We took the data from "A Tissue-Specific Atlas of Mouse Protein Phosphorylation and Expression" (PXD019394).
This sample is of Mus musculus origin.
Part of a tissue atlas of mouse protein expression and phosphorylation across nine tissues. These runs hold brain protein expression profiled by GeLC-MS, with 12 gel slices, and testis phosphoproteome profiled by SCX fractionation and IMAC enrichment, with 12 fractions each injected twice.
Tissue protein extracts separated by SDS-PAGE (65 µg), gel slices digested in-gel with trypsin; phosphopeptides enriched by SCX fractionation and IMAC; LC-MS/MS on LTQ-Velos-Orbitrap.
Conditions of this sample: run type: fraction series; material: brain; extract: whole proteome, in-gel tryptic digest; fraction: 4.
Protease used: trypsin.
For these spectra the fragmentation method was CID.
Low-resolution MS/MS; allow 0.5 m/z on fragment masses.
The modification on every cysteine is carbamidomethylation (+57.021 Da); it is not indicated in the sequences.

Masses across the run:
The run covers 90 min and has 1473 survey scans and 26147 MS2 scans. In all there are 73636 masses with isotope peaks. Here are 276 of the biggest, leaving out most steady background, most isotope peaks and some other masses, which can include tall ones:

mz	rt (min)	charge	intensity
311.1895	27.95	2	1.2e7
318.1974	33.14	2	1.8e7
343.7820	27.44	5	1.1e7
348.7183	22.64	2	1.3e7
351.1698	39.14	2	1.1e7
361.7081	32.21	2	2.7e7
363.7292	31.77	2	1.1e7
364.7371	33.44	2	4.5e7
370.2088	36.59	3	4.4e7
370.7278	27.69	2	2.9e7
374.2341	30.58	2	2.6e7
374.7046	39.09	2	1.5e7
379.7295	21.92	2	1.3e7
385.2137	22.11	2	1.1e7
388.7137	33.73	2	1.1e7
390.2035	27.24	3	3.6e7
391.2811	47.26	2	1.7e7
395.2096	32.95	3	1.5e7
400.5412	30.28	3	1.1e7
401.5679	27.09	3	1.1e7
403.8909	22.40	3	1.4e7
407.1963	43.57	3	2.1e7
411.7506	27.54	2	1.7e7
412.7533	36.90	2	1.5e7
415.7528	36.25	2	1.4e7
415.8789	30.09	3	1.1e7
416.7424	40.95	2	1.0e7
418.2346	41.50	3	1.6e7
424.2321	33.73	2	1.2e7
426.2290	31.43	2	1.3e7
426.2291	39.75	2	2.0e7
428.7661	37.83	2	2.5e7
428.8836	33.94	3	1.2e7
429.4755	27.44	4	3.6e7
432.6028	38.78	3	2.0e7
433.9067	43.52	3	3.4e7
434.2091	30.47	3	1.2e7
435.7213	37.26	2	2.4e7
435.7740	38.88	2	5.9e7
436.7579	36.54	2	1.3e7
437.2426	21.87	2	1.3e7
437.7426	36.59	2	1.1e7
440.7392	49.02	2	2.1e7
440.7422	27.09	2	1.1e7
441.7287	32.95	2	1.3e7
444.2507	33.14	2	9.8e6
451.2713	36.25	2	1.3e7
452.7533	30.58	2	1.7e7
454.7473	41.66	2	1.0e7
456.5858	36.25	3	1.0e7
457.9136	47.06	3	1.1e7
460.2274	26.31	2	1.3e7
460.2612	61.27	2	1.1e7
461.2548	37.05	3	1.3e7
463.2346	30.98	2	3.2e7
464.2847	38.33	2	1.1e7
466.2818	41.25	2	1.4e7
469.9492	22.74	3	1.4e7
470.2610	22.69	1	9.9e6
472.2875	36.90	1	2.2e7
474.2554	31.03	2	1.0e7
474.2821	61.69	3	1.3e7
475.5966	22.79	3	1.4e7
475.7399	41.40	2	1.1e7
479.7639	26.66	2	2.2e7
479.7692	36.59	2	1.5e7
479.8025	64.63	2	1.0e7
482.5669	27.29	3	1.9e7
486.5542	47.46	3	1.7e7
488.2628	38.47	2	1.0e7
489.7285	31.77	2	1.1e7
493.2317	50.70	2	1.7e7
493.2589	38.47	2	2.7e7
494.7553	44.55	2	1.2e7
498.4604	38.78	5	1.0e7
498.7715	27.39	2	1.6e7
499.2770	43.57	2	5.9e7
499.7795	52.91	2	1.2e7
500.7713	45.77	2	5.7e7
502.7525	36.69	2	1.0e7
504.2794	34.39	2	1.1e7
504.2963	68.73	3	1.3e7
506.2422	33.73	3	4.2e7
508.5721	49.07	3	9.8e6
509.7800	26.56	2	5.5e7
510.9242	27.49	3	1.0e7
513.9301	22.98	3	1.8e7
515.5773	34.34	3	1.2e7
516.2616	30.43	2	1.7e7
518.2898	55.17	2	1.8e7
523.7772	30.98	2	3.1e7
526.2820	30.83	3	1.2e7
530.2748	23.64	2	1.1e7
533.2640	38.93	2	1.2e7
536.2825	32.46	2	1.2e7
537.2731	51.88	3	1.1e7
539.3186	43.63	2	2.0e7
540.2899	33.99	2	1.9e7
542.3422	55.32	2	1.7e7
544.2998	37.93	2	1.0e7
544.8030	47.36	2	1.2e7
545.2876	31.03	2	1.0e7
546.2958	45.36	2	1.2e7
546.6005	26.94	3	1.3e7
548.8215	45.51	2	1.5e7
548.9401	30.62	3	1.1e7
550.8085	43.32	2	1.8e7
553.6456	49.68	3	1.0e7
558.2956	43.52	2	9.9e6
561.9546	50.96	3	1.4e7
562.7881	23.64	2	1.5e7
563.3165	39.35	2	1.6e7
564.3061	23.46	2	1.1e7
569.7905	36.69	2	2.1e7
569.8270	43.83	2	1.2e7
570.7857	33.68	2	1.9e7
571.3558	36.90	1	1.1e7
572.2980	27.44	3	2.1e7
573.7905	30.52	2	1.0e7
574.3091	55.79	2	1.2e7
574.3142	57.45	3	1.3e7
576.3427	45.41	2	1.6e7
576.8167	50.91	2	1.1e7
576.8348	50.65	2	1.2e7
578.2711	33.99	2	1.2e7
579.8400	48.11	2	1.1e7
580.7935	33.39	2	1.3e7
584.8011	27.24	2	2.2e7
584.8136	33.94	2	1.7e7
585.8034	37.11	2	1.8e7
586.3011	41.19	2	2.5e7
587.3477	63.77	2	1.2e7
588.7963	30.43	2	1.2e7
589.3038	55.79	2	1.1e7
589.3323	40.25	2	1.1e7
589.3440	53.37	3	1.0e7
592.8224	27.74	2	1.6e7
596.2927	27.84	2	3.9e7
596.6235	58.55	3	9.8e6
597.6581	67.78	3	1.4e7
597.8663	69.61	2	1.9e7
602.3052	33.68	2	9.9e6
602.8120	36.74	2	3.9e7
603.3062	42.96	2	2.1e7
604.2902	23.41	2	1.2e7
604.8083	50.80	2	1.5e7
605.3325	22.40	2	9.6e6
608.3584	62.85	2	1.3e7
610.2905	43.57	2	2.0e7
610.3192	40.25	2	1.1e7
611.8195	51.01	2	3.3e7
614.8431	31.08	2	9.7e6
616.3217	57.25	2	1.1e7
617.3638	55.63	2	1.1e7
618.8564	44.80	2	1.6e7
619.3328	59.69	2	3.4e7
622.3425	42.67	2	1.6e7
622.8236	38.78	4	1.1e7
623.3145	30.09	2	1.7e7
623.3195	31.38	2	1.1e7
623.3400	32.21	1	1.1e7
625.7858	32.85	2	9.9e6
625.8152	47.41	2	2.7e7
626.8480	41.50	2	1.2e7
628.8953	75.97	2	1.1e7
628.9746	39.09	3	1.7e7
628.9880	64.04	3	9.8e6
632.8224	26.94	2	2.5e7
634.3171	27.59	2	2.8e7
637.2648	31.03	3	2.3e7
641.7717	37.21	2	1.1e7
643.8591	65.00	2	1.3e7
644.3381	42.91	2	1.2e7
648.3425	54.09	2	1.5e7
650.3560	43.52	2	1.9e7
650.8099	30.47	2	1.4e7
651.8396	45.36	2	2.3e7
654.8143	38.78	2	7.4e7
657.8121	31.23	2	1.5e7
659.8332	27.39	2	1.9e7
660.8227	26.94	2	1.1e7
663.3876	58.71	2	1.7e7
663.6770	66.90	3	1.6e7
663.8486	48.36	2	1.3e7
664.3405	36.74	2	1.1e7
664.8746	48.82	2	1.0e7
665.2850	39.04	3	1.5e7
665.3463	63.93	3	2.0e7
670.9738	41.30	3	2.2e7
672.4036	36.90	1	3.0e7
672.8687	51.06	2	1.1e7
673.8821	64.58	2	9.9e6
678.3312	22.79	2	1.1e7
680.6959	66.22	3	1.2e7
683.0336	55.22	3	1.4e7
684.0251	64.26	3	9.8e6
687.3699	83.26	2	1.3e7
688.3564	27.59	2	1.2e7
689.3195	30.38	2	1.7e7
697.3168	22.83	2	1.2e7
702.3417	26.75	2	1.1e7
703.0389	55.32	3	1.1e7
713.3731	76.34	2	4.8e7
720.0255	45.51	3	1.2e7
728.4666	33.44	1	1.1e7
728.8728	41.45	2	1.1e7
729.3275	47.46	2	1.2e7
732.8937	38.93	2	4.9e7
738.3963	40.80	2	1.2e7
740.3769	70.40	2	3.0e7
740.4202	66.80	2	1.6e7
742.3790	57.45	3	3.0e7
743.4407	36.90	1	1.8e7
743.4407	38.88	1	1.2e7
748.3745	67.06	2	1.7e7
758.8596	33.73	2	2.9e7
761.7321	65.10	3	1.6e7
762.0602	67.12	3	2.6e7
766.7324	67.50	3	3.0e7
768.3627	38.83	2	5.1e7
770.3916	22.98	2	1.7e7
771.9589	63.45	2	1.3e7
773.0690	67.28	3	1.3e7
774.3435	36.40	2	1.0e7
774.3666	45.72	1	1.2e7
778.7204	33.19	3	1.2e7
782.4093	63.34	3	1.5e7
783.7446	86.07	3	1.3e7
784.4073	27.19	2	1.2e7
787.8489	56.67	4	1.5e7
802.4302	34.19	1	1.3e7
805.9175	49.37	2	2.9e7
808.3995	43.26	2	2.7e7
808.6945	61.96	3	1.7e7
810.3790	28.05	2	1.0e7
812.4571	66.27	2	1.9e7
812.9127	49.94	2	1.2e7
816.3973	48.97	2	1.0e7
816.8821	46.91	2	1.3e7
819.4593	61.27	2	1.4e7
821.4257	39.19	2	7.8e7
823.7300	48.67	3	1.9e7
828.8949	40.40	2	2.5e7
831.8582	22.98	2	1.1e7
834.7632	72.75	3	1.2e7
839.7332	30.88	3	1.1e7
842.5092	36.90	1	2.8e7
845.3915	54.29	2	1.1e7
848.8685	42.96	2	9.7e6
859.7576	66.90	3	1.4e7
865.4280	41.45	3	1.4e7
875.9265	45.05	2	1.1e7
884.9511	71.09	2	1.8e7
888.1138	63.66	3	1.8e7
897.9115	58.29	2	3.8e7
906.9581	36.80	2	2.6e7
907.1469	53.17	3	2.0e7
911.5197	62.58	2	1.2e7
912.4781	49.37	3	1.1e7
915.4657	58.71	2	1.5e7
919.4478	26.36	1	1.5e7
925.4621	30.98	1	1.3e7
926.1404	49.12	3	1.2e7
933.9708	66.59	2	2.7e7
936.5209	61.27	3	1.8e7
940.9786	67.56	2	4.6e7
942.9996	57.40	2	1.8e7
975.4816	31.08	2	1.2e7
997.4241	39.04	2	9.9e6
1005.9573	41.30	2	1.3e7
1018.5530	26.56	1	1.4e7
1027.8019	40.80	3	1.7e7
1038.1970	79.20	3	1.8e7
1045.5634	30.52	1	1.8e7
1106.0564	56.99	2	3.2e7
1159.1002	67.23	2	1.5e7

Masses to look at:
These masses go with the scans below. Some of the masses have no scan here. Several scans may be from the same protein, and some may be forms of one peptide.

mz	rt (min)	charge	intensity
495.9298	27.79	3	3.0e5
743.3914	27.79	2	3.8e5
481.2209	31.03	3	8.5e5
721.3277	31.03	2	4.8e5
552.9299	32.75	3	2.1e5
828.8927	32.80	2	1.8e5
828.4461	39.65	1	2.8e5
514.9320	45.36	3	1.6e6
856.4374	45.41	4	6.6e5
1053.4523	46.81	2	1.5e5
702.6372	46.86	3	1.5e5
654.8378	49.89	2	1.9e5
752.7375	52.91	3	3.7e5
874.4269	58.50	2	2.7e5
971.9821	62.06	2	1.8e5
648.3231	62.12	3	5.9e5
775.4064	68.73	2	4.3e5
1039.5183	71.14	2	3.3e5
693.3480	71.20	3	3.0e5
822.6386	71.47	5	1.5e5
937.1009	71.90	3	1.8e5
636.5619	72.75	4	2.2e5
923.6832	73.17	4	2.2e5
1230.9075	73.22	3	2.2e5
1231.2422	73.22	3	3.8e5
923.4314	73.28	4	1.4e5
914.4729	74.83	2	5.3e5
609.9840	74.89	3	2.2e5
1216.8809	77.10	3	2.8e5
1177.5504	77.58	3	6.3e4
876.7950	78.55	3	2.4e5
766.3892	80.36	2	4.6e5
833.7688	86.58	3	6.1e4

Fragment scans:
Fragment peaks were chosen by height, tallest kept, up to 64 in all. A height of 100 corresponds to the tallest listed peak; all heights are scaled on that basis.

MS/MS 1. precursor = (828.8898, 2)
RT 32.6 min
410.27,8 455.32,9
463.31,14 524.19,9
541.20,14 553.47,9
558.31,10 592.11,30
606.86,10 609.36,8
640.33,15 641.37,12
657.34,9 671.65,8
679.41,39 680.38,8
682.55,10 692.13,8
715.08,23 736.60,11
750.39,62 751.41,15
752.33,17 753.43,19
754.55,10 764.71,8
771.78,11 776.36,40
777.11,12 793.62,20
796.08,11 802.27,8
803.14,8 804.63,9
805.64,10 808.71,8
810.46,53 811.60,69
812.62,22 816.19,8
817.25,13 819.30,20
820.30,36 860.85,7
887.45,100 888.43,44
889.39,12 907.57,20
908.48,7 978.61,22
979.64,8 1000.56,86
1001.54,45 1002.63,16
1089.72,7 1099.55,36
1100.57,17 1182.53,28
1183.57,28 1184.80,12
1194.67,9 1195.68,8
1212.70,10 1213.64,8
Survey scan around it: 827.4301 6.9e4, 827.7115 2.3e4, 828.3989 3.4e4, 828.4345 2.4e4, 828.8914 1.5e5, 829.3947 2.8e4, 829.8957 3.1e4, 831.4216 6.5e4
Annotated peaks:
y3	463.31
b5-NH3	541.20
b5	558.31
y10(2+)	606.86
b6-NH3	640.33
b6	657.34
y11(2+)	671.65
y5	679.41
y5 iso1	680.38
y12(2+)	715.08
y6	750.39
y6 iso1	751.41
b7-NH3	753.43
b7-NH3 iso1	754.55
prec-H2O(2+)	820.30
y7	887.45
y7 iso1	888.43
b8	907.57
b8 iso1	908.48
b9	978.61
b9 iso1	979.64
y8	1000.56
y8 iso1	1001.54
y9	1099.55
y9 iso1	1100.57
b11	1194.67
y10	1212.70
y10 iso1	1213.64
Proposed peptide: NNSELVLHASECQR - confident

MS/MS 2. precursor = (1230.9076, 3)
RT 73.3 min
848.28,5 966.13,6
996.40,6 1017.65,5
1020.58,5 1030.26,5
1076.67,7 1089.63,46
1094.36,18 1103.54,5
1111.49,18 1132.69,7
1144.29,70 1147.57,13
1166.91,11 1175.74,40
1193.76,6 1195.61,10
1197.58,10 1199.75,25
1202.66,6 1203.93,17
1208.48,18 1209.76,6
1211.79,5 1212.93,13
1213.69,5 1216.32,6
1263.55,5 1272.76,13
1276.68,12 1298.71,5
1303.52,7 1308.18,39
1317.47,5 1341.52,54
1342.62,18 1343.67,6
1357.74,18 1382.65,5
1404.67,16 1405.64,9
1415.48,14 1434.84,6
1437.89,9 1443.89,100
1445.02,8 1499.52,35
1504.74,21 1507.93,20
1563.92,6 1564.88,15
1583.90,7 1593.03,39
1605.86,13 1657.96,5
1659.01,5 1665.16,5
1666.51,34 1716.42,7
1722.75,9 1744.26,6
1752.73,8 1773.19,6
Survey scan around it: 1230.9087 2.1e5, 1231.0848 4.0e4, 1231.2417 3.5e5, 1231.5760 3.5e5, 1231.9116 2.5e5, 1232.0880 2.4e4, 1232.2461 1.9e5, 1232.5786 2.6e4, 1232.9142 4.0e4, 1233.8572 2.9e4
Annotated peaks:
y17(2+)	1017.65
b19(2+)	1020.58
b10	1076.67
b20(2+)	1094.36
y29(3+)	1111.49
y19(2+) or y30(3+)	1144.29
b11	1147.57
b21(2+)	1175.74
y20(2+)	1208.48
y21-H2O(2+)	1263.55
b12	1276.68
y22(2+)	1308.18
y11	1341.52
y11 iso1	1342.62
y23(2+)	1357.74
b13	1404.67
b13 iso1	1405.64
y24(2+)	1415.48
y25(2+)	1443.89
y12	1504.74
y26(2+)	1507.93
y28(2+)	1593.03
y29(2+)	1666.51
y14	1722.75
Proposed peptide: LFVFGLQGDVAEQPRPDVAFYPNYDDCDSVEK - confident

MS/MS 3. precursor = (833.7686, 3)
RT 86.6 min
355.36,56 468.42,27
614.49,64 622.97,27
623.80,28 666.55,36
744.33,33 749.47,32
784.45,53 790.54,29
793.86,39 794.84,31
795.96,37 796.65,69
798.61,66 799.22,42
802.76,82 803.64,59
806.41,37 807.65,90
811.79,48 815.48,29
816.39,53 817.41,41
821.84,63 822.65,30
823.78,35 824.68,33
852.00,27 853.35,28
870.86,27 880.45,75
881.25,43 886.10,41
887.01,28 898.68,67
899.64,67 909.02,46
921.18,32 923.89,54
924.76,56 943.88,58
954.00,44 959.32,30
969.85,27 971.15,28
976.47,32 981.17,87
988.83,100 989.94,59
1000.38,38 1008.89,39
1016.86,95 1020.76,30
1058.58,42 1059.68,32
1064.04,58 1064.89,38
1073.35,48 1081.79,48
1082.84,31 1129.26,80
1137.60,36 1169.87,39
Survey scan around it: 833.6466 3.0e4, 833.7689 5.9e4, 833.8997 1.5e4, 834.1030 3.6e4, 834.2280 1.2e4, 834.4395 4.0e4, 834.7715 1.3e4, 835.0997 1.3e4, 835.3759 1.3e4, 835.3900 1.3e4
Annotated peaks:
b4	355.36
b5	468.42
y5	614.49
y10(2+)	622.97
y11(2+)	666.55
y7	784.45
b8	796.65
y8	898.68
y16(2+)	909.02
b18(2+)	943.88
b19(2+)	1000.38
y18(2+)	1016.86
y9	1058.58
y9 iso1	1059.68
y19(2+)	1073.35
b11	1081.79
b11 iso1	1082.84
Proposed peptide: AGLILSQLGDLSSWCNGLLQEPK - confident

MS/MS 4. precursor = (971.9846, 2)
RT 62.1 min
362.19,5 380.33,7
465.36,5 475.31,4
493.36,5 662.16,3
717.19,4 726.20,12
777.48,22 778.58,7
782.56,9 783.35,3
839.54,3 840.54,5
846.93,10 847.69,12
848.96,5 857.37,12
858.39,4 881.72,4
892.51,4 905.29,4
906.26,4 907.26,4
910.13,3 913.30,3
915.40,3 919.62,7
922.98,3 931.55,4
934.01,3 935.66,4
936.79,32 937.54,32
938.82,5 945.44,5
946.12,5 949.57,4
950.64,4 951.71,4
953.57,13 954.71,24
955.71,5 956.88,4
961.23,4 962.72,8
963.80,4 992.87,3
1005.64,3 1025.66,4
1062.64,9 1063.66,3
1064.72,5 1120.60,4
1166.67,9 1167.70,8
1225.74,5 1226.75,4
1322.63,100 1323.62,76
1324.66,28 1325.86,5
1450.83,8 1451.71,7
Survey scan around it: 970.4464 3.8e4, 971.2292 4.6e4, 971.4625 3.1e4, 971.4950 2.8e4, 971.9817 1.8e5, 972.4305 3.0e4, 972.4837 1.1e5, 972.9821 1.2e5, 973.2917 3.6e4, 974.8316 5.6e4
Annotated peaks:
b3-H2O	362.19
b3	380.33
a4	465.36
b4-H2O	475.31
b4	493.36
y12(2+)	726.20
y6	777.48
y6 iso1	778.58
y13(2+)	782.56
y14(2+)	846.93
y7	892.51
y8	1005.64
y9	1062.64
y9 iso1	1063.66
b10	1166.67
y10	1225.74
y10 iso1	1226.75
y11	1322.63
y11 iso1	1323.62
y12	1450.83
y12 iso1	1451.71
Proposed peptide: YSEIKPYGLDWSELSR - confident

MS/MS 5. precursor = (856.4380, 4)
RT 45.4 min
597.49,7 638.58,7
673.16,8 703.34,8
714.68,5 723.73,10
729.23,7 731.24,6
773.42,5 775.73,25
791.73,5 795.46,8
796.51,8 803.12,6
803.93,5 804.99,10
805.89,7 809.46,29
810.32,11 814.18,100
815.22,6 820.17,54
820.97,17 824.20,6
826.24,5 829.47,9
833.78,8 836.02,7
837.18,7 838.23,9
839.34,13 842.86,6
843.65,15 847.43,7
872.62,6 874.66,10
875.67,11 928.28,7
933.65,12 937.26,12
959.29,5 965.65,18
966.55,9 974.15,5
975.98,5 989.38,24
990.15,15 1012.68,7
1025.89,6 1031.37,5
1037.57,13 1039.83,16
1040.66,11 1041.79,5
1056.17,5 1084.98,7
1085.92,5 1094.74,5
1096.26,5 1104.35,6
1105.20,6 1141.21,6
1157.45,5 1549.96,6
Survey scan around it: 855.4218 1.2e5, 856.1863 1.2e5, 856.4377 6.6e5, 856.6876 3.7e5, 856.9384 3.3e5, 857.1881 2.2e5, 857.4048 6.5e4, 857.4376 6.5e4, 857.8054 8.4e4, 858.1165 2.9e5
Annotated peaks:
b12(2+)	673.16
y6	703.34
b13(2+)	723.73
y14(2+)	775.73
y22(3+)	820.17
y15(2+)	839.34
b17(2+)	937.26
b9	965.65
b9 iso1	966.55
y18(2+)	989.38
y19(2+)	1039.83
y14	1549.96
Proposed peptide: GLPTQQKPDLHETPTTQPPVSESHLAELQDK with an M+1 precursor - leaning

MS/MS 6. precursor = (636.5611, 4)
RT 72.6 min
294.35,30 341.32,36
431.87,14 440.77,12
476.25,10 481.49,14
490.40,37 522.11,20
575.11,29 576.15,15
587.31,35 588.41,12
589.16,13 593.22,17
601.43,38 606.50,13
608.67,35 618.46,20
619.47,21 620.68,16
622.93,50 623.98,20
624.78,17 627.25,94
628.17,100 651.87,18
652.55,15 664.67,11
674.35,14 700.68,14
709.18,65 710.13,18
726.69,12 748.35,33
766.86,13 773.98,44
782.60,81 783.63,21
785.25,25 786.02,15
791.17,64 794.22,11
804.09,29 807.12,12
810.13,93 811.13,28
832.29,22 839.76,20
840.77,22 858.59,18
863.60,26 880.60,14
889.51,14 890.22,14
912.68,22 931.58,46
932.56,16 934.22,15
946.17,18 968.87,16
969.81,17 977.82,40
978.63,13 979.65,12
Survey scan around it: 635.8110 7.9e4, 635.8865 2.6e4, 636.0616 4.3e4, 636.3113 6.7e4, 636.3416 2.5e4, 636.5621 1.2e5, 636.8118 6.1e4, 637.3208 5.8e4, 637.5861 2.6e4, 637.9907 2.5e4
Annotated peaks:
b7(2+)	440.77
b8(2+)	490.40
y5	606.50
y10(2+) or b15(3+)	608.67
y11(2+)	651.87
b11(2+)	664.67
y12(2+)	709.18
y13(2+)	782.60
y14(2+)	832.29
b7 or y15-H2O(2+)	880.60
y15(2+)	889.51
b15(2+)	912.68
y16(2+)	946.17
b16(2+)	968.87
Proposed peptide: QCHLLLDVFNSTEHELTVCAR with an M+1 precursor - fairly confident

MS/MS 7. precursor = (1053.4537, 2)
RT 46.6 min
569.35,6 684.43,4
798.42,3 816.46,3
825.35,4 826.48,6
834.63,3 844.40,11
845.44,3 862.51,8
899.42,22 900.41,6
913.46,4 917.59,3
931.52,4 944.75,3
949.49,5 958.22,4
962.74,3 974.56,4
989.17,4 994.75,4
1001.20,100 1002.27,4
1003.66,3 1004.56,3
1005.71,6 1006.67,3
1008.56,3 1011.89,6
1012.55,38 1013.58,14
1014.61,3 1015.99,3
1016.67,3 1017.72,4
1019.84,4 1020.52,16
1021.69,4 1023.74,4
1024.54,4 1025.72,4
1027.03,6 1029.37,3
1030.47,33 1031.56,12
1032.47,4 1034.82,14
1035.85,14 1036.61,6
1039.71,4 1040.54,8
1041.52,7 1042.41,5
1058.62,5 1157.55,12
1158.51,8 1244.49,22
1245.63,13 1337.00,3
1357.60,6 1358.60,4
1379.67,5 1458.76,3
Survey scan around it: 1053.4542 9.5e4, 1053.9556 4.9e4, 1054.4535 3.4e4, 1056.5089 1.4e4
Annotated peaks:
y5	569.35
y6	684.43
y7	798.42
b7-H2O	844.40
b7	862.51
b8-H2O	931.52
b8	949.49
a9	1020.52
b9-H2O	1030.47
y9-H2O	1040.54
y9	1058.62
y10	1157.55
y10 iso1	1158.51
y11	1244.49
y11 iso1	1245.63
y12	1357.60
y12 iso1	1358.60
y13	1458.76
Proposed peptide: TCEEQTLSVPYNDYGDSK - fairly confident

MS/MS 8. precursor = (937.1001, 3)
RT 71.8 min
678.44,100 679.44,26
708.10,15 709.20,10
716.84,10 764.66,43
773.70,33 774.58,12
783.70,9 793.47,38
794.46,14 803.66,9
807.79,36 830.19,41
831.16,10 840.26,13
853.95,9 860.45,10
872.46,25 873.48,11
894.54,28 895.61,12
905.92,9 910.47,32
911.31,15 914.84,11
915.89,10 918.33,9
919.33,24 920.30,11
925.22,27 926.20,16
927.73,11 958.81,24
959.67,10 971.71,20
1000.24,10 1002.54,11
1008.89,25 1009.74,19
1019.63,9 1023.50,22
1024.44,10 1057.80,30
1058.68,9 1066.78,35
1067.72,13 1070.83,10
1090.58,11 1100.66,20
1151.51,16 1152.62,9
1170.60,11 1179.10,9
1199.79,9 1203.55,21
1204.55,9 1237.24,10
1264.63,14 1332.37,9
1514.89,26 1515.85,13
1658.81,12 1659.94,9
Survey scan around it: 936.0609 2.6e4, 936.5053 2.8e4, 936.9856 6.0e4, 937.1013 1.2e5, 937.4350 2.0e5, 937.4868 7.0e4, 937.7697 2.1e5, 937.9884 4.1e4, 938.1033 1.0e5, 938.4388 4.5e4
Annotated peaks:
y6	678.44
y6 iso1	679.44
b13-H2O(2+)	708.10
b13(2+)	716.84
b14-H2O(2+)	764.66
b14(2+)	773.70
y7	793.47
y7 iso1	794.46
b15(2+)	830.19
y15(2+)	860.45
y8	894.54
y8 iso1	895.61
b17(2+)	958.81
b18-H2O(2+)	1000.24
b9-NH3	1002.54
b9	1019.63
y9	1023.50
y9 iso1	1024.44
b19-H2O(2+)	1057.80
b19(2+)	1066.78
b10	1090.58
y10	1151.51
y10 iso1	1152.62
b22(2+)	1179.10
b11	1203.55
b11 iso1	1204.55
y11	1264.63
b15	1658.81
b15 iso1	1659.94
Proposed peptide: GNLGM(ox)NCQQALQTLIQETDPGADYR - fairly confident

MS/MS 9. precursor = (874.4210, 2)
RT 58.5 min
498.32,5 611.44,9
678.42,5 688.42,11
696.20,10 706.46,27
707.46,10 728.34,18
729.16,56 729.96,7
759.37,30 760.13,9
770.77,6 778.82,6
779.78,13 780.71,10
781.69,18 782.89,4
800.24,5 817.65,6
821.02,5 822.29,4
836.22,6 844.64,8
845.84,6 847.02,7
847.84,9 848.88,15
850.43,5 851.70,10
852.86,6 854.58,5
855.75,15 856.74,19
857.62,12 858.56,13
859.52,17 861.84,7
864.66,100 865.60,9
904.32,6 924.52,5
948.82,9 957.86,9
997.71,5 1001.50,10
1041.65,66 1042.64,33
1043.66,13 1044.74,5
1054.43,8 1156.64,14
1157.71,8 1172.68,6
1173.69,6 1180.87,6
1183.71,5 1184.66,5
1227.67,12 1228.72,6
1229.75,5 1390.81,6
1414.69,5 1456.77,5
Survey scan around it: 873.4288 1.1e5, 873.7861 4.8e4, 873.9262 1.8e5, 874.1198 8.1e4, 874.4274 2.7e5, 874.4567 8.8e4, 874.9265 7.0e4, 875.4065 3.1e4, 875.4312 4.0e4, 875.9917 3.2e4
Annotated peaks:
y4	498.32
y5	611.44
a7	678.42
b7-H2O	688.42
y12(2+)	696.20
b7 or y6-H2O	706.46
prec-H2O(2+)	864.66
y9	1041.65
y9 iso1	1042.64
y10	1156.64
y10 iso1	1157.71
y11	1227.67
y11 iso1	1228.72
y12	1390.81
Proposed peptide: GEGLYADPYGLLHEGR with an M+1 precursor - tentative

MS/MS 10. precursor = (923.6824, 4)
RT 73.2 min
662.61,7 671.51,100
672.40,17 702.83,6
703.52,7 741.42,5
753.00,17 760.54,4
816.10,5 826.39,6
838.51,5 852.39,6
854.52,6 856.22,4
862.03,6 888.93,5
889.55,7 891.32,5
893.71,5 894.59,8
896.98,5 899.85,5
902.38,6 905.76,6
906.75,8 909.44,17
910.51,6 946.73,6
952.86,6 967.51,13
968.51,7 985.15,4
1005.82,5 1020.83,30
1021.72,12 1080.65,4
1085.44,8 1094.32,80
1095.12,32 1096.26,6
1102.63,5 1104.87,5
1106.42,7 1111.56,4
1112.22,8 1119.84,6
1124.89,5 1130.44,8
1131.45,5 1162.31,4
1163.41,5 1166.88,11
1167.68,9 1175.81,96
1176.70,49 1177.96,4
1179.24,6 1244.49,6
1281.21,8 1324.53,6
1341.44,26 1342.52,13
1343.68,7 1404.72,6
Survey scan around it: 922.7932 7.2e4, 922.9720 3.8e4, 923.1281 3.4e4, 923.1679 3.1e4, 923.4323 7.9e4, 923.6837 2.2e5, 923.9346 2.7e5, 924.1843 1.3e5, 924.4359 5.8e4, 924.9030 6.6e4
Annotated peaks:
y11(2+)	671.51
y12(2+)	753.00
y7	852.39
y8	967.51
y8 iso1	968.51
b18(2+)	985.15
b19(2+)	1020.83
b20(2+)	1094.32
y9	1130.44
y9 iso1	1131.45
b21-H2O(2+)	1166.88
b21(2+)	1175.81
y10	1244.49
b23(2+)	1281.21
y11	1341.44
y11 iso1	1342.52
b13	1404.72
Proposed peptide: LFVFGLQGDVAEQPRPDVAFYPNYDDCDSVEK with an M+1 precursor - fairly confident

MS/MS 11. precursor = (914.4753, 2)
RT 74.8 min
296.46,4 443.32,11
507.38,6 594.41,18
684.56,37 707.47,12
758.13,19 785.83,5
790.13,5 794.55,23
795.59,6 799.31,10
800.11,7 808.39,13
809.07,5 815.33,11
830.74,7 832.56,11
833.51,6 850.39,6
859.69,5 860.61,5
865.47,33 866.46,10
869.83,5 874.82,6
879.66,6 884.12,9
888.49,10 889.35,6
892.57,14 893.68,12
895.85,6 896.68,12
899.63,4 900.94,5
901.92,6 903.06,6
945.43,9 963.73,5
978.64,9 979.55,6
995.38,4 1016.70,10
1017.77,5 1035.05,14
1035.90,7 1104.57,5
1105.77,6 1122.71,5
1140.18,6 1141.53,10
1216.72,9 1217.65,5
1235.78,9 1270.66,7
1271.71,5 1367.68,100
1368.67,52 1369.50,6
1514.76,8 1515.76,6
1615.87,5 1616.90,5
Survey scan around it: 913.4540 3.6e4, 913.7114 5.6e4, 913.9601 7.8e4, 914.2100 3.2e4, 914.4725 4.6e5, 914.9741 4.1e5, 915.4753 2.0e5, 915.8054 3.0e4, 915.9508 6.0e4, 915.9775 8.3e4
Annotated peaks:
b3-H2O	296.46
b4-H2O	443.32
y5	507.38
y6	594.41
y13(2+)	684.56
y7	707.47
y14(2+)	758.13
y8	794.55
y8 iso1	795.59
y15(2+)	808.39
b7-H2O	832.56
b7-H2O iso1	833.51
b7	850.39
y9	865.47
y9 iso1	866.46
b8-H2O	945.43
b8	963.73
y10	978.64
y10 iso1	979.55
b9-H2O	1016.70
b9-H2O iso1	1017.77
y11	1141.53
b11-H2O	1216.72
b11-H2O iso1	1217.65
y12	1270.66
y12 iso1	1271.71
y13	1367.68
y13 iso1	1368.67
y14	1514.76
y14 iso1	1515.76
y15	1615.87
y15 iso1	1616.90
Proposed peptide: VLTFPEYIASLSDSGTK - confident

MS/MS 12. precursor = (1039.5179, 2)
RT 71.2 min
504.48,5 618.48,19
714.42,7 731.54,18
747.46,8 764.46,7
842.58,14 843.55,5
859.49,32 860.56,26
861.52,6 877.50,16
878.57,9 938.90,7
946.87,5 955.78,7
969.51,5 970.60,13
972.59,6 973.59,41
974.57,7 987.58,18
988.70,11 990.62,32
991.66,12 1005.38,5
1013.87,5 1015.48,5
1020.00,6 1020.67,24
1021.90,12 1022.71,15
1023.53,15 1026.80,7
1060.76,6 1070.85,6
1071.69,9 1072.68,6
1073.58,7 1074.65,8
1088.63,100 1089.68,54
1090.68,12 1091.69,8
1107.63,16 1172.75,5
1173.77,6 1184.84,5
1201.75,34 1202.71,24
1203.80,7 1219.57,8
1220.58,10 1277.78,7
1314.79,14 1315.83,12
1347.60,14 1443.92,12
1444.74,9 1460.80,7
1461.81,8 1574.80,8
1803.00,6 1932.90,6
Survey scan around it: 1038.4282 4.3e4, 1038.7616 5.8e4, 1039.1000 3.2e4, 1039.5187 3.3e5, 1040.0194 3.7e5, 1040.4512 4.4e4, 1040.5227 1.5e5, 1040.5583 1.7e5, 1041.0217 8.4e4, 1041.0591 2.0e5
Annotated peaks:
y4	504.48
y5	618.48
y6-NH3	714.42
y6	731.54
b6-NH3	747.46
b6	764.46
y7-NH3	842.58
y7-NH3 iso1	843.55
y7	859.49
b7	877.50
b7 iso1	878.57
y8-H2O	969.51
y8-NH3	970.60
b8-H2O	972.59
b8-NH3	973.59
b8-NH3 iso1	974.57
y8	987.58
y8 iso1	988.70
b8	990.62
b8 iso1	991.66
y9-NH3	1071.69
y9-NH3 iso1	1072.68
b9-H2O	1073.58
b9-NH3	1074.65
y9	1088.63
y9 iso1	1089.68
y10-NH3	1184.84
y10	1201.75
b10	1219.57
y11	1314.79
y11 iso1	1315.83
b11	1347.60
y12	1443.92
y12 iso1	1444.74
b12	1460.80
b13	1574.80
b15	1803.00
Proposed peptide: YLNDEELITQQLNDLEK - confident

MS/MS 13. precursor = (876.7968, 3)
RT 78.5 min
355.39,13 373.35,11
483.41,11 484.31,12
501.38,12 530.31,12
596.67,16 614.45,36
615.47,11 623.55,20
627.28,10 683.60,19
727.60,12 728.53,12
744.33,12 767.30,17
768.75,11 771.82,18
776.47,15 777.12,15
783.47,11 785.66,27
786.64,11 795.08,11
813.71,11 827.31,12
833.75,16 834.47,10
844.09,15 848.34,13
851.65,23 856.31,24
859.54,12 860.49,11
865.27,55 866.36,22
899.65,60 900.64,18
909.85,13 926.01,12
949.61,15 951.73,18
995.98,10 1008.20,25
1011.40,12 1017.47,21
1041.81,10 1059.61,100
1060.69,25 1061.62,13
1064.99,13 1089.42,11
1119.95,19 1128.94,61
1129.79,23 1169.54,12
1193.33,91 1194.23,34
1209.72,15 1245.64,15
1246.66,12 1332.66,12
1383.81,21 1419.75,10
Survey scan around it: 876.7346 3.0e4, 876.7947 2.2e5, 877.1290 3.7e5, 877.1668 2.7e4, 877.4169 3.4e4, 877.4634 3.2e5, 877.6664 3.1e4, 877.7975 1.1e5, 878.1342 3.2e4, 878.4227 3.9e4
Annotated peaks:
y3	373.35
b5	483.41
y4-NH3	484.31
y4	501.38
b6 or b12-H2O(2+)	596.67
y5	614.45
y5 iso1	615.47
y10(2+)	623.55
b7	683.60
y6	727.60
y13(2+)	767.30
b15(2+)	785.66
b16(2+)	865.27
y8	899.65
y8 iso1	900.64
y16(2+)	909.85
b18(2+)	951.73
b19(2+) or y18-H2O(2+)	1008.20
y18(2+)	1017.47
y9	1059.61
y9 iso1	1060.69
b21(2+)	1128.94
b22(2+)	1193.33
b12	1209.72
y10	1245.64
y10 iso1	1246.66
y11	1332.66
b14	1383.81
y12	1419.75
Proposed peptide: KAGLILSQLGDLSSWCN(deam)GLLQEPK - fairly confident

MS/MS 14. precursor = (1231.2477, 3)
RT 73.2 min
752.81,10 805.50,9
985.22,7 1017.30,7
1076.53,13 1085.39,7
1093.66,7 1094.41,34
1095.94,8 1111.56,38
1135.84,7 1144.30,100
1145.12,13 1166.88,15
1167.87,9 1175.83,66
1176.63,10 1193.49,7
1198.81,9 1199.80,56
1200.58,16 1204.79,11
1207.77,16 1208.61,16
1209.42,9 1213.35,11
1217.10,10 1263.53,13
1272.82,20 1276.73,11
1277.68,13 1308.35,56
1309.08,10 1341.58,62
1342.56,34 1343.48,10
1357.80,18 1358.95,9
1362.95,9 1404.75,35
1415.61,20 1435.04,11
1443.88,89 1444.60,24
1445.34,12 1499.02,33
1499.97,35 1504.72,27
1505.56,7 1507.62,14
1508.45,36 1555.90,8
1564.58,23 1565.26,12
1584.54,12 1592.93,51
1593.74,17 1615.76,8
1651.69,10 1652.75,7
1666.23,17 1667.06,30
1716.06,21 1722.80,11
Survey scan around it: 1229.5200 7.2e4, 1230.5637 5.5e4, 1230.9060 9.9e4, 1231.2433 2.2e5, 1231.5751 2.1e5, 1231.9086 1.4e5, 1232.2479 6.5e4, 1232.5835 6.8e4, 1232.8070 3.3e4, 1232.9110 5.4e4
Annotated peaks:
y12(2+)	752.81
b7	805.50
b18(2+)	985.22
y17(2+)	1017.30
b10	1076.53
b20-H2O(2+)	1085.39
b20(2+)	1094.41
y18(2+)	1095.94
y29(3+)	1111.56
y19(2+)	1144.30
b21-H2O(2+)	1166.88
b21(2+)	1175.83
y31(3+)	1193.49
b12	1276.73
y22(2+)	1308.35
y11	1341.58
y11 iso1	1342.56
y23(2+)	1357.80
b24(2+)	1362.95
b13	1404.75
y24(2+)	1415.61
y25(2+)	1443.88
y12	1504.72
y12 iso1	1505.56
y26(2+)	1507.62
y27(2+)	1564.58
y28(2+)	1592.93
y13	1651.69
y13 iso1	1652.75
y29(2+)	1666.23
y30(2+)	1716.06
y14	1722.80
Proposed peptide: LFVFGLQGDVAEQPRPDVAFYPNYDDCDSVEK with an M+1 precursor - fairly confident

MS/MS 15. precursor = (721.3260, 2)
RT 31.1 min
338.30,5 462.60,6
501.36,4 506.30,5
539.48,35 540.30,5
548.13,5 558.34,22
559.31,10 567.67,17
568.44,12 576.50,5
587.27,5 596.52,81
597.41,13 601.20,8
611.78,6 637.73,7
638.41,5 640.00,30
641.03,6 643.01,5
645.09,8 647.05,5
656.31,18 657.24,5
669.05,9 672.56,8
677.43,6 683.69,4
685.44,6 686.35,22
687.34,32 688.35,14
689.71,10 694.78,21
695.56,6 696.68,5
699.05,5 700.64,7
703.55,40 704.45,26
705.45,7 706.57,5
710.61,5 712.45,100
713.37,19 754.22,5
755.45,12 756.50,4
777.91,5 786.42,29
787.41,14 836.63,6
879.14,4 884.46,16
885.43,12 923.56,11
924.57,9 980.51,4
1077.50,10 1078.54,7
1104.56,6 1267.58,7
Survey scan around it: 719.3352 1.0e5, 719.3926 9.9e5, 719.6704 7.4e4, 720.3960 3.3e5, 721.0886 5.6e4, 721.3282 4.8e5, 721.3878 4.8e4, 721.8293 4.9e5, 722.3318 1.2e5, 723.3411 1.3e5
Annotated peaks:
y2	338.30
y9(2+)	539.48
y4	558.34
y4 iso1	559.31
y10(2+)	567.67
y11(2+)	596.52
b7-H2O	638.41
y12(2+)	640.00
b7	656.31
b7 iso1	657.24
y5	687.34
y5 iso1	688.35
prec-H2O(2+)	712.45
b8	755.45
b8 iso1	756.50
y6	786.42
y6 iso1	787.41
b9	884.46
y7	923.56
y8	980.51
y9	1077.50
y9 iso1	1078.54
b11	1104.56
b12	1267.58
Proposed peptide: YSGGPGHVEGYYR - confident

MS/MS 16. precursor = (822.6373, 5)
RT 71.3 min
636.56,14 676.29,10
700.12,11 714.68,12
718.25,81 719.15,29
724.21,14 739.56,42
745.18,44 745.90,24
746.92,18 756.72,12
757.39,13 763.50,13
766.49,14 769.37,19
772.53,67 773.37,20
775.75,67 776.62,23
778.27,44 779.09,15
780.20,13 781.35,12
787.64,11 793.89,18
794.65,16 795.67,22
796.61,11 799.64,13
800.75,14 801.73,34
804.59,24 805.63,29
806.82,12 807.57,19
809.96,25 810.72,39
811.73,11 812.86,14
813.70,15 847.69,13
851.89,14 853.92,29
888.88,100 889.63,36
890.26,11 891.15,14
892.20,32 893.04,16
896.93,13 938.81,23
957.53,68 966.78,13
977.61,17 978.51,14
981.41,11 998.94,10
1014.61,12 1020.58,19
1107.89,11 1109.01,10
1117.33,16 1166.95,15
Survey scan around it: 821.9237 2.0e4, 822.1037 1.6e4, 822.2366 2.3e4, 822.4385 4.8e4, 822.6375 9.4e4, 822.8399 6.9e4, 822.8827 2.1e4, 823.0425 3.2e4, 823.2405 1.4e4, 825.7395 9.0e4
Annotated peaks: no assignments
Proposed peptide: unknown

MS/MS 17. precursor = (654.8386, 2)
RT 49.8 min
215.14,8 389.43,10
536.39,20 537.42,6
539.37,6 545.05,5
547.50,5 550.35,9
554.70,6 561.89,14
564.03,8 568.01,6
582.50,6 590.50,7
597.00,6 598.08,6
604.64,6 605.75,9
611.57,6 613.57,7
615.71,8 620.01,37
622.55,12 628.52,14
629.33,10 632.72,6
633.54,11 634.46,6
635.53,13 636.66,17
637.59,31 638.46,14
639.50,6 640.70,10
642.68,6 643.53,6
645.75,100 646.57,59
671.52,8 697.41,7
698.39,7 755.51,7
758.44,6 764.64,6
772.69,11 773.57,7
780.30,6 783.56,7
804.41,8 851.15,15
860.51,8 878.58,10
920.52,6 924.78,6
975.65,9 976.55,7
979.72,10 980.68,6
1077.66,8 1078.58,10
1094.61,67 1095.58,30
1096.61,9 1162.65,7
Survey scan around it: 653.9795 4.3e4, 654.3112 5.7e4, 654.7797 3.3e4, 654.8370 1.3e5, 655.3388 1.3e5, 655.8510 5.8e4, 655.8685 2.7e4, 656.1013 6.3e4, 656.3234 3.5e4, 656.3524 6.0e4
Annotated peaks:
b2	215.14
y3	389.43
y4	536.39
y4 iso1	537.42
y5	635.53
prec-H2O(2+)	645.75
b7-H2O	755.51
y6	764.64
y7-H2O	860.51
y7	878.58
b8	920.52
y8	979.72
y8 iso1	980.68
y9-NH3	1077.66
y9	1094.61
y9 iso1	1095.58
b10	1162.65
Proposed peptide: TLDTNEVFLEK - confident

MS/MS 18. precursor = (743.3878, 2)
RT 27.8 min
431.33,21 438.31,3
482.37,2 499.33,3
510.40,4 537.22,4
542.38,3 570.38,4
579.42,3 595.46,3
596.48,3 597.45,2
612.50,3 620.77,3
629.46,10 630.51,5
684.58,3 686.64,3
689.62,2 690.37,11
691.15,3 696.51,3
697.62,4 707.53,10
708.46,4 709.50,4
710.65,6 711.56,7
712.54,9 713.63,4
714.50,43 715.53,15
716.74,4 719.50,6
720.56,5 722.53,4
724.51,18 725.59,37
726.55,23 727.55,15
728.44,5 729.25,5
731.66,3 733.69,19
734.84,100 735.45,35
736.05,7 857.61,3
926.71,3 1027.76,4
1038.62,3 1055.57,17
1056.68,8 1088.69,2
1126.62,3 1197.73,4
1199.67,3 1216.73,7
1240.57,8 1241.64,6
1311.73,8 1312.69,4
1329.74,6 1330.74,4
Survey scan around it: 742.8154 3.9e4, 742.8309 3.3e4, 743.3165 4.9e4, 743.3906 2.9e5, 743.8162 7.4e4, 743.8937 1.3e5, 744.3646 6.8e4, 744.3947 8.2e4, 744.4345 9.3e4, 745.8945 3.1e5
Annotated peaks:
y4	431.33
b4-NH3	438.31
b6-NH3	612.50
b6	629.46
b6 iso1	630.51
a7	714.50
b7-H2O	724.51
prec-H2O(2+)	734.84
y8	857.61
b10-NH3	1038.62
b10	1055.57
b10 iso1	1056.68
y11	1088.69
b11	1126.62
b12	1197.73
y12-NH3	1199.67
y12	1216.73
y13	1329.74
y13 iso1	1330.74
Proposed peptide: RLQGSSLPSEAANR - fairly confident

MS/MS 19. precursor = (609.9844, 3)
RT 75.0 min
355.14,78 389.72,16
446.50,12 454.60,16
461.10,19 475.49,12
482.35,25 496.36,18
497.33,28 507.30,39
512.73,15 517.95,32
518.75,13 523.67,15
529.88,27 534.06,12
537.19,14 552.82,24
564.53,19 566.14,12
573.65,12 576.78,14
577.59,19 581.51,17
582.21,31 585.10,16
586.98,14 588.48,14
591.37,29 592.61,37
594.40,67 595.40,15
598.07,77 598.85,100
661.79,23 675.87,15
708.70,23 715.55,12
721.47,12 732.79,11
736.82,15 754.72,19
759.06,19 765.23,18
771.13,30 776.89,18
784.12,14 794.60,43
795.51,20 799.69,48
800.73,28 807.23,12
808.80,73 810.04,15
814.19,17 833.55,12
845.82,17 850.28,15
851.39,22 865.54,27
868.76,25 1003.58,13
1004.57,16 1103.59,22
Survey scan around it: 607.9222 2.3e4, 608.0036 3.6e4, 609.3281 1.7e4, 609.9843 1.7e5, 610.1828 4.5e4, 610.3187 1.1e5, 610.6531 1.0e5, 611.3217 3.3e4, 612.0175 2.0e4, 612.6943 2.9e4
The same neutral mass as scan 11, in a different charge state and at about the same time. Shared peaks include that scan's y5, y6, y8, y9 and y15(2+).
Annotated peaks:
b8(2+)	482.35
y5	507.30
b9(2+)	517.95
y6	594.40
y6 iso1	595.40
b12(2+)	661.79
y8	794.60
y8 iso1	795.51
y15(2+)	808.80
y9	865.54
Proposed peptide: VLTFPEYIASLSDSGTK - fairly confident

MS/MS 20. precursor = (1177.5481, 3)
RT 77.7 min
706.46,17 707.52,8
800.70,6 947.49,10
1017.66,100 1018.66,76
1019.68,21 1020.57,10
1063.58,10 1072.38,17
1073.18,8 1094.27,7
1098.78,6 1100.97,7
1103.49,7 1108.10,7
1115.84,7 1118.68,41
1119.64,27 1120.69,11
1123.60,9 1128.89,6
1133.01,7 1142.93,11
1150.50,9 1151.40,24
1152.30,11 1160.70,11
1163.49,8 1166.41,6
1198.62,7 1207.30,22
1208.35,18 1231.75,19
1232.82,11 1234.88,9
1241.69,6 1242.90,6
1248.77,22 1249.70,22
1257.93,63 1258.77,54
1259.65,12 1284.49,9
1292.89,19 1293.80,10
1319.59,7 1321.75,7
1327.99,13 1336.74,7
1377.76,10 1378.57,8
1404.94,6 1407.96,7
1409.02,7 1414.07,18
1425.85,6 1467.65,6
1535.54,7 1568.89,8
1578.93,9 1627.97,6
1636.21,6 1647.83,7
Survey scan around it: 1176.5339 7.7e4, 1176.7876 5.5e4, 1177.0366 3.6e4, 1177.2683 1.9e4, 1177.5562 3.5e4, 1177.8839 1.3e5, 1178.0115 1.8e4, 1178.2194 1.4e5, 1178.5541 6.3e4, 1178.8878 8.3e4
Annotated peaks:
y6	706.46
y6 iso1	707.52
b9	947.49
y9	1017.66
y9 iso1	1018.66
b19(2+)	1094.27
y10	1118.68
y10 iso1	1119.64
b20(2+)	1150.50
b21(2+)	1207.30
y11	1231.75
y11 iso1	1232.82
b22-H2O(2+)	1248.77
b22(2+)	1257.93
y22(2+)	1292.89
b12	1319.59
b27(2+)	1535.54
b15	1647.83
Proposed peptide: VEAVDADCSPQFSQICSYEILTPDVPFTVDK - tentative

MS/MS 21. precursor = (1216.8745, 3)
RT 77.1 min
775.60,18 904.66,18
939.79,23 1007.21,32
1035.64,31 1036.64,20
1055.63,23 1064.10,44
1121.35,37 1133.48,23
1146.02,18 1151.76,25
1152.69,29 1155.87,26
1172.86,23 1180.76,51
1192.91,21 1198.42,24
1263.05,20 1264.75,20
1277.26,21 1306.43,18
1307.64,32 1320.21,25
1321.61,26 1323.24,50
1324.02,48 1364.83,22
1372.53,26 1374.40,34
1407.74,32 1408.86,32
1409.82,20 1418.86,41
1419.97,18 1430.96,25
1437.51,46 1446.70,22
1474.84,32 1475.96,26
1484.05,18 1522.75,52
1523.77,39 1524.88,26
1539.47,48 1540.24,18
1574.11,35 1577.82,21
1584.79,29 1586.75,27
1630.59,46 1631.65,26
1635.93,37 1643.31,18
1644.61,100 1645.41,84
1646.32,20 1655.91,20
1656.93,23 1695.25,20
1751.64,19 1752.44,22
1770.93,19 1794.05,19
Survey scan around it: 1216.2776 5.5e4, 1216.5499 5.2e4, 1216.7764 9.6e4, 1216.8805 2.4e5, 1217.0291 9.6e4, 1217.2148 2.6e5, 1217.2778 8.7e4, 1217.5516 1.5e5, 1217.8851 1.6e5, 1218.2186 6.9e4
Annotated peaks:
y6	775.60
y7	904.66
y8	1035.64
y8 iso1	1036.64
b18(2+)	1064.10
b19(2+)	1121.35
b23(2+)	1307.64
y12	1407.74
y12 iso1	1408.86
b25(2+)	1437.51
y13	1522.75
y13 iso1	1523.77
b27(2+)	1574.11
b13	1584.79
b28(2+)	1630.59
y14	1635.93
y28(2+)	1644.61
b14	1655.91
b14 iso1	1656.93
b15	1770.93
Proposed peptide: ACEPIIQNFCHDVADN(deam)QIDSGDLMECLIQNK - tentative / ACEPIIQNFCHDVADNQ(deam)IDSGDLMECLIQNK - doubtful / ACEPIIQN(deam)FCHDVADNQIDSGDLMECLIQNK - doubtful / ACEPIIQ(deam)NFCHDVADNQIDSGDLMECLIQNK - doubtful
Positional isomers that this scan does not fully resolve.

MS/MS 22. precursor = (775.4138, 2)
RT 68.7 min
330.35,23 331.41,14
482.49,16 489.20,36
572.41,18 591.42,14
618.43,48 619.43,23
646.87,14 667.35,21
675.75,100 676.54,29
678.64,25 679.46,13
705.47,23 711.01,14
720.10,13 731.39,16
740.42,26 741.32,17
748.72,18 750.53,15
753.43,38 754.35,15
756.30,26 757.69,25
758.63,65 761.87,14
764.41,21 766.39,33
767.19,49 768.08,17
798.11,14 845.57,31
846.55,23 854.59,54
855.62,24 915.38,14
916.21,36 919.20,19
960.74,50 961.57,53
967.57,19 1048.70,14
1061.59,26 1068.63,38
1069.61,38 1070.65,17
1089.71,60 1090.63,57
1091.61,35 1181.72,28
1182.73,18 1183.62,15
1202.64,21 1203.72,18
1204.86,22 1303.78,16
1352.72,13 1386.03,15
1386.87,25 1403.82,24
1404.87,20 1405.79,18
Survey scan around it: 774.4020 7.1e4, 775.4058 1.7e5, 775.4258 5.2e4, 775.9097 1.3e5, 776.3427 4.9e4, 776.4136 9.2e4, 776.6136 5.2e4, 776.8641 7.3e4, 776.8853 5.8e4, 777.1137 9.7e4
Annotated peaks:
b5	482.49
y10(2+)	591.42
b7-H2O	678.64
b7-H2O iso1	679.46
y6	753.43
y6 iso1	754.35
prec-H2O(2+)	766.39
y7	854.59
y7 iso1	855.62
y8	967.57
y9	1068.63
y10	1181.72
y10 iso1	1182.73
b13	1403.82
b13 iso1	1404.87
Proposed peptide: VVGLITITDCFSPK - fairly confident

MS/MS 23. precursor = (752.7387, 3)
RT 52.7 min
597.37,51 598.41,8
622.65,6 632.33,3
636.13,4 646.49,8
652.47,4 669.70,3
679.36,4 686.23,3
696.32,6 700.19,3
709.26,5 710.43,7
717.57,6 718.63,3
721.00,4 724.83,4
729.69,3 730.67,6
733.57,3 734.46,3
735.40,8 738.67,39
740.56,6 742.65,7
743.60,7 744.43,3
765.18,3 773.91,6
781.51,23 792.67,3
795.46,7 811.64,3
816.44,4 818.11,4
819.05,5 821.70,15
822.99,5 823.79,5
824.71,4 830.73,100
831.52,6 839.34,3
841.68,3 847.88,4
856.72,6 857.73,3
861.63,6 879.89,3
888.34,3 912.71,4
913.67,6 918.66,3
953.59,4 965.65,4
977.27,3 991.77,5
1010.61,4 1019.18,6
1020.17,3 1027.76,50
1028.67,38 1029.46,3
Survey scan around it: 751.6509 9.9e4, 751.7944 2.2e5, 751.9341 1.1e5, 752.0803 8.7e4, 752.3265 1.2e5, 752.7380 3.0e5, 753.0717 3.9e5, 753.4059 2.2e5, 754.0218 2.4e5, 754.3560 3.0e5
Annotated peaks:
y5 or b5	597.37
y6	710.43
y13(2+)	738.67
b7	781.51
b15-H2O(2+) or y15-H2O(2+)	821.70
y15(2+) or b15(2+)	830.73
y8	953.59
b9	965.65
Proposed peptide: RLDPDAIPSPQLNELPPQQK - fairly confident

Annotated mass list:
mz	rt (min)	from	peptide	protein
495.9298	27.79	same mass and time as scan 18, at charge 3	RLQGSSLPSEAANR	Trappc9
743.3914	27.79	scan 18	RLQGSSLPSEAANR	Trappc9
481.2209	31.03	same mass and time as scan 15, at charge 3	YSGGPGHVEGYYR	Trappc9
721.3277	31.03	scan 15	YSGGPGHVEGYYR	Trappc9
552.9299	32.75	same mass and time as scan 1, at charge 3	NNSELVLHASECQR	Trappc9
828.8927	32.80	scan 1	NNSELVLHASECQR	Trappc9
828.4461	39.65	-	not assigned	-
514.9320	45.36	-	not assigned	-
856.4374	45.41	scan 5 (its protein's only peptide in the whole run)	GLPTQQKPDLHETPTTQPPVSESHLAELQDK with an M+1 precursor (uncertain)	Pde4dip, if the peptide is right (rests on one peptide)
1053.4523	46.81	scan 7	TCEEQTLSVPYNDYGDSK	Astn1
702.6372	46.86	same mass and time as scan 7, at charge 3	TCEEQTLSVPYNDYGDSK	Astn1
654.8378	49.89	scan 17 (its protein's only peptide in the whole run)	TLDTNEVFLEK	Pde4dip (rests on one peptide)
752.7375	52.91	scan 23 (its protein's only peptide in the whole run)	RLDPDAIPSPQLNELPPQQK	Sec24c (rests on one peptide)
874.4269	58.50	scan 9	GEGLYADPYGLLHEGR with an M+1 precursor (only a guess)	Srcin1, if the peptide is right
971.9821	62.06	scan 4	YSEIKPYGLDWSELSR	Astn1
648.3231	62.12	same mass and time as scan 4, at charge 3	YSEIKPYGLDWSELSR	Astn1
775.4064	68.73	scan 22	VVGLITITDCFSPK	Trappc9
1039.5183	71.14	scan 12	YLNDEELITQQLNDLEK	Srcin1
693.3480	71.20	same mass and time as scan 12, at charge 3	YLNDEELITQQLNDLEK	Srcin1
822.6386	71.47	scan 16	not assigned	-
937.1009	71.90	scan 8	GNLGM(ox)NCQQALQTLIQETDPGADYR	Glg1
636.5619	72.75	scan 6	QCHLLLDVFNSTEHELTVCAR with an M+1 precursor	Trappc9
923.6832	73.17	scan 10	LFVFGLQGDVAEQPRPDVAFYPNYDDCDSVEK with an M+1 precursor	Trappc9
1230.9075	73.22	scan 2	LFVFGLQGDVAEQPRPDVAFYPNYDDCDSVEK	Trappc9
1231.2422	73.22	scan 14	LFVFGLQGDVAEQPRPDVAFYPNYDDCDSVEK with an M+1 precursor	Trappc9
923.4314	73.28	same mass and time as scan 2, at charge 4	LFVFGLQGDVAEQPRPDVAFYPNYDDCDSVEK	Trappc9
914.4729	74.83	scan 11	VLTFPEYIASLSDSGTK	Astn1
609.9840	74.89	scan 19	VLTFPEYIASLSDSGTK	Astn1
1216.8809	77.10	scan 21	ACEPIIQNFCHDVADN(deam)QIDSGDLMECLIQNK (site uncertain)	Glg1
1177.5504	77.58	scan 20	VEAVDADCSPQFSQICSYEILTPDVPFTVDK (uncertain)	Clstn1, if the peptide is right
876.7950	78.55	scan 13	KAGLILSQLGDLSSWCN(deam)GLLQEPK	Astn1
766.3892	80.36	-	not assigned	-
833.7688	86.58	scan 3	AGLILSQLGDLSSWCNGLLQEPK	Astn1

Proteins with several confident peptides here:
- Scans 1, 2, 6, 10, 14, 15, 18 and 22: 6 peptides of Trafficking protein particle complex subunit 9 (Trappc9, Q3U0M1). These scans cover residues 77-90, 115-146, 270-283, 862-874 and 903-937 of its 1148 residues.
- Scans 3, 4, 7, 11, 13 and 19: 5 peptides of Astrotactin-1 (Astn1, Q61137). These scans cover residues 915-931, 1225-1248, 1263-1278 and 1283-1300 of its 1302 residues.
- Scans 8 and 21: 2 peptides of Golgi apparatus protein 1 (Glg1, Q61543). These scans cover residues 470-494 and 691-721 of its 1175 residues.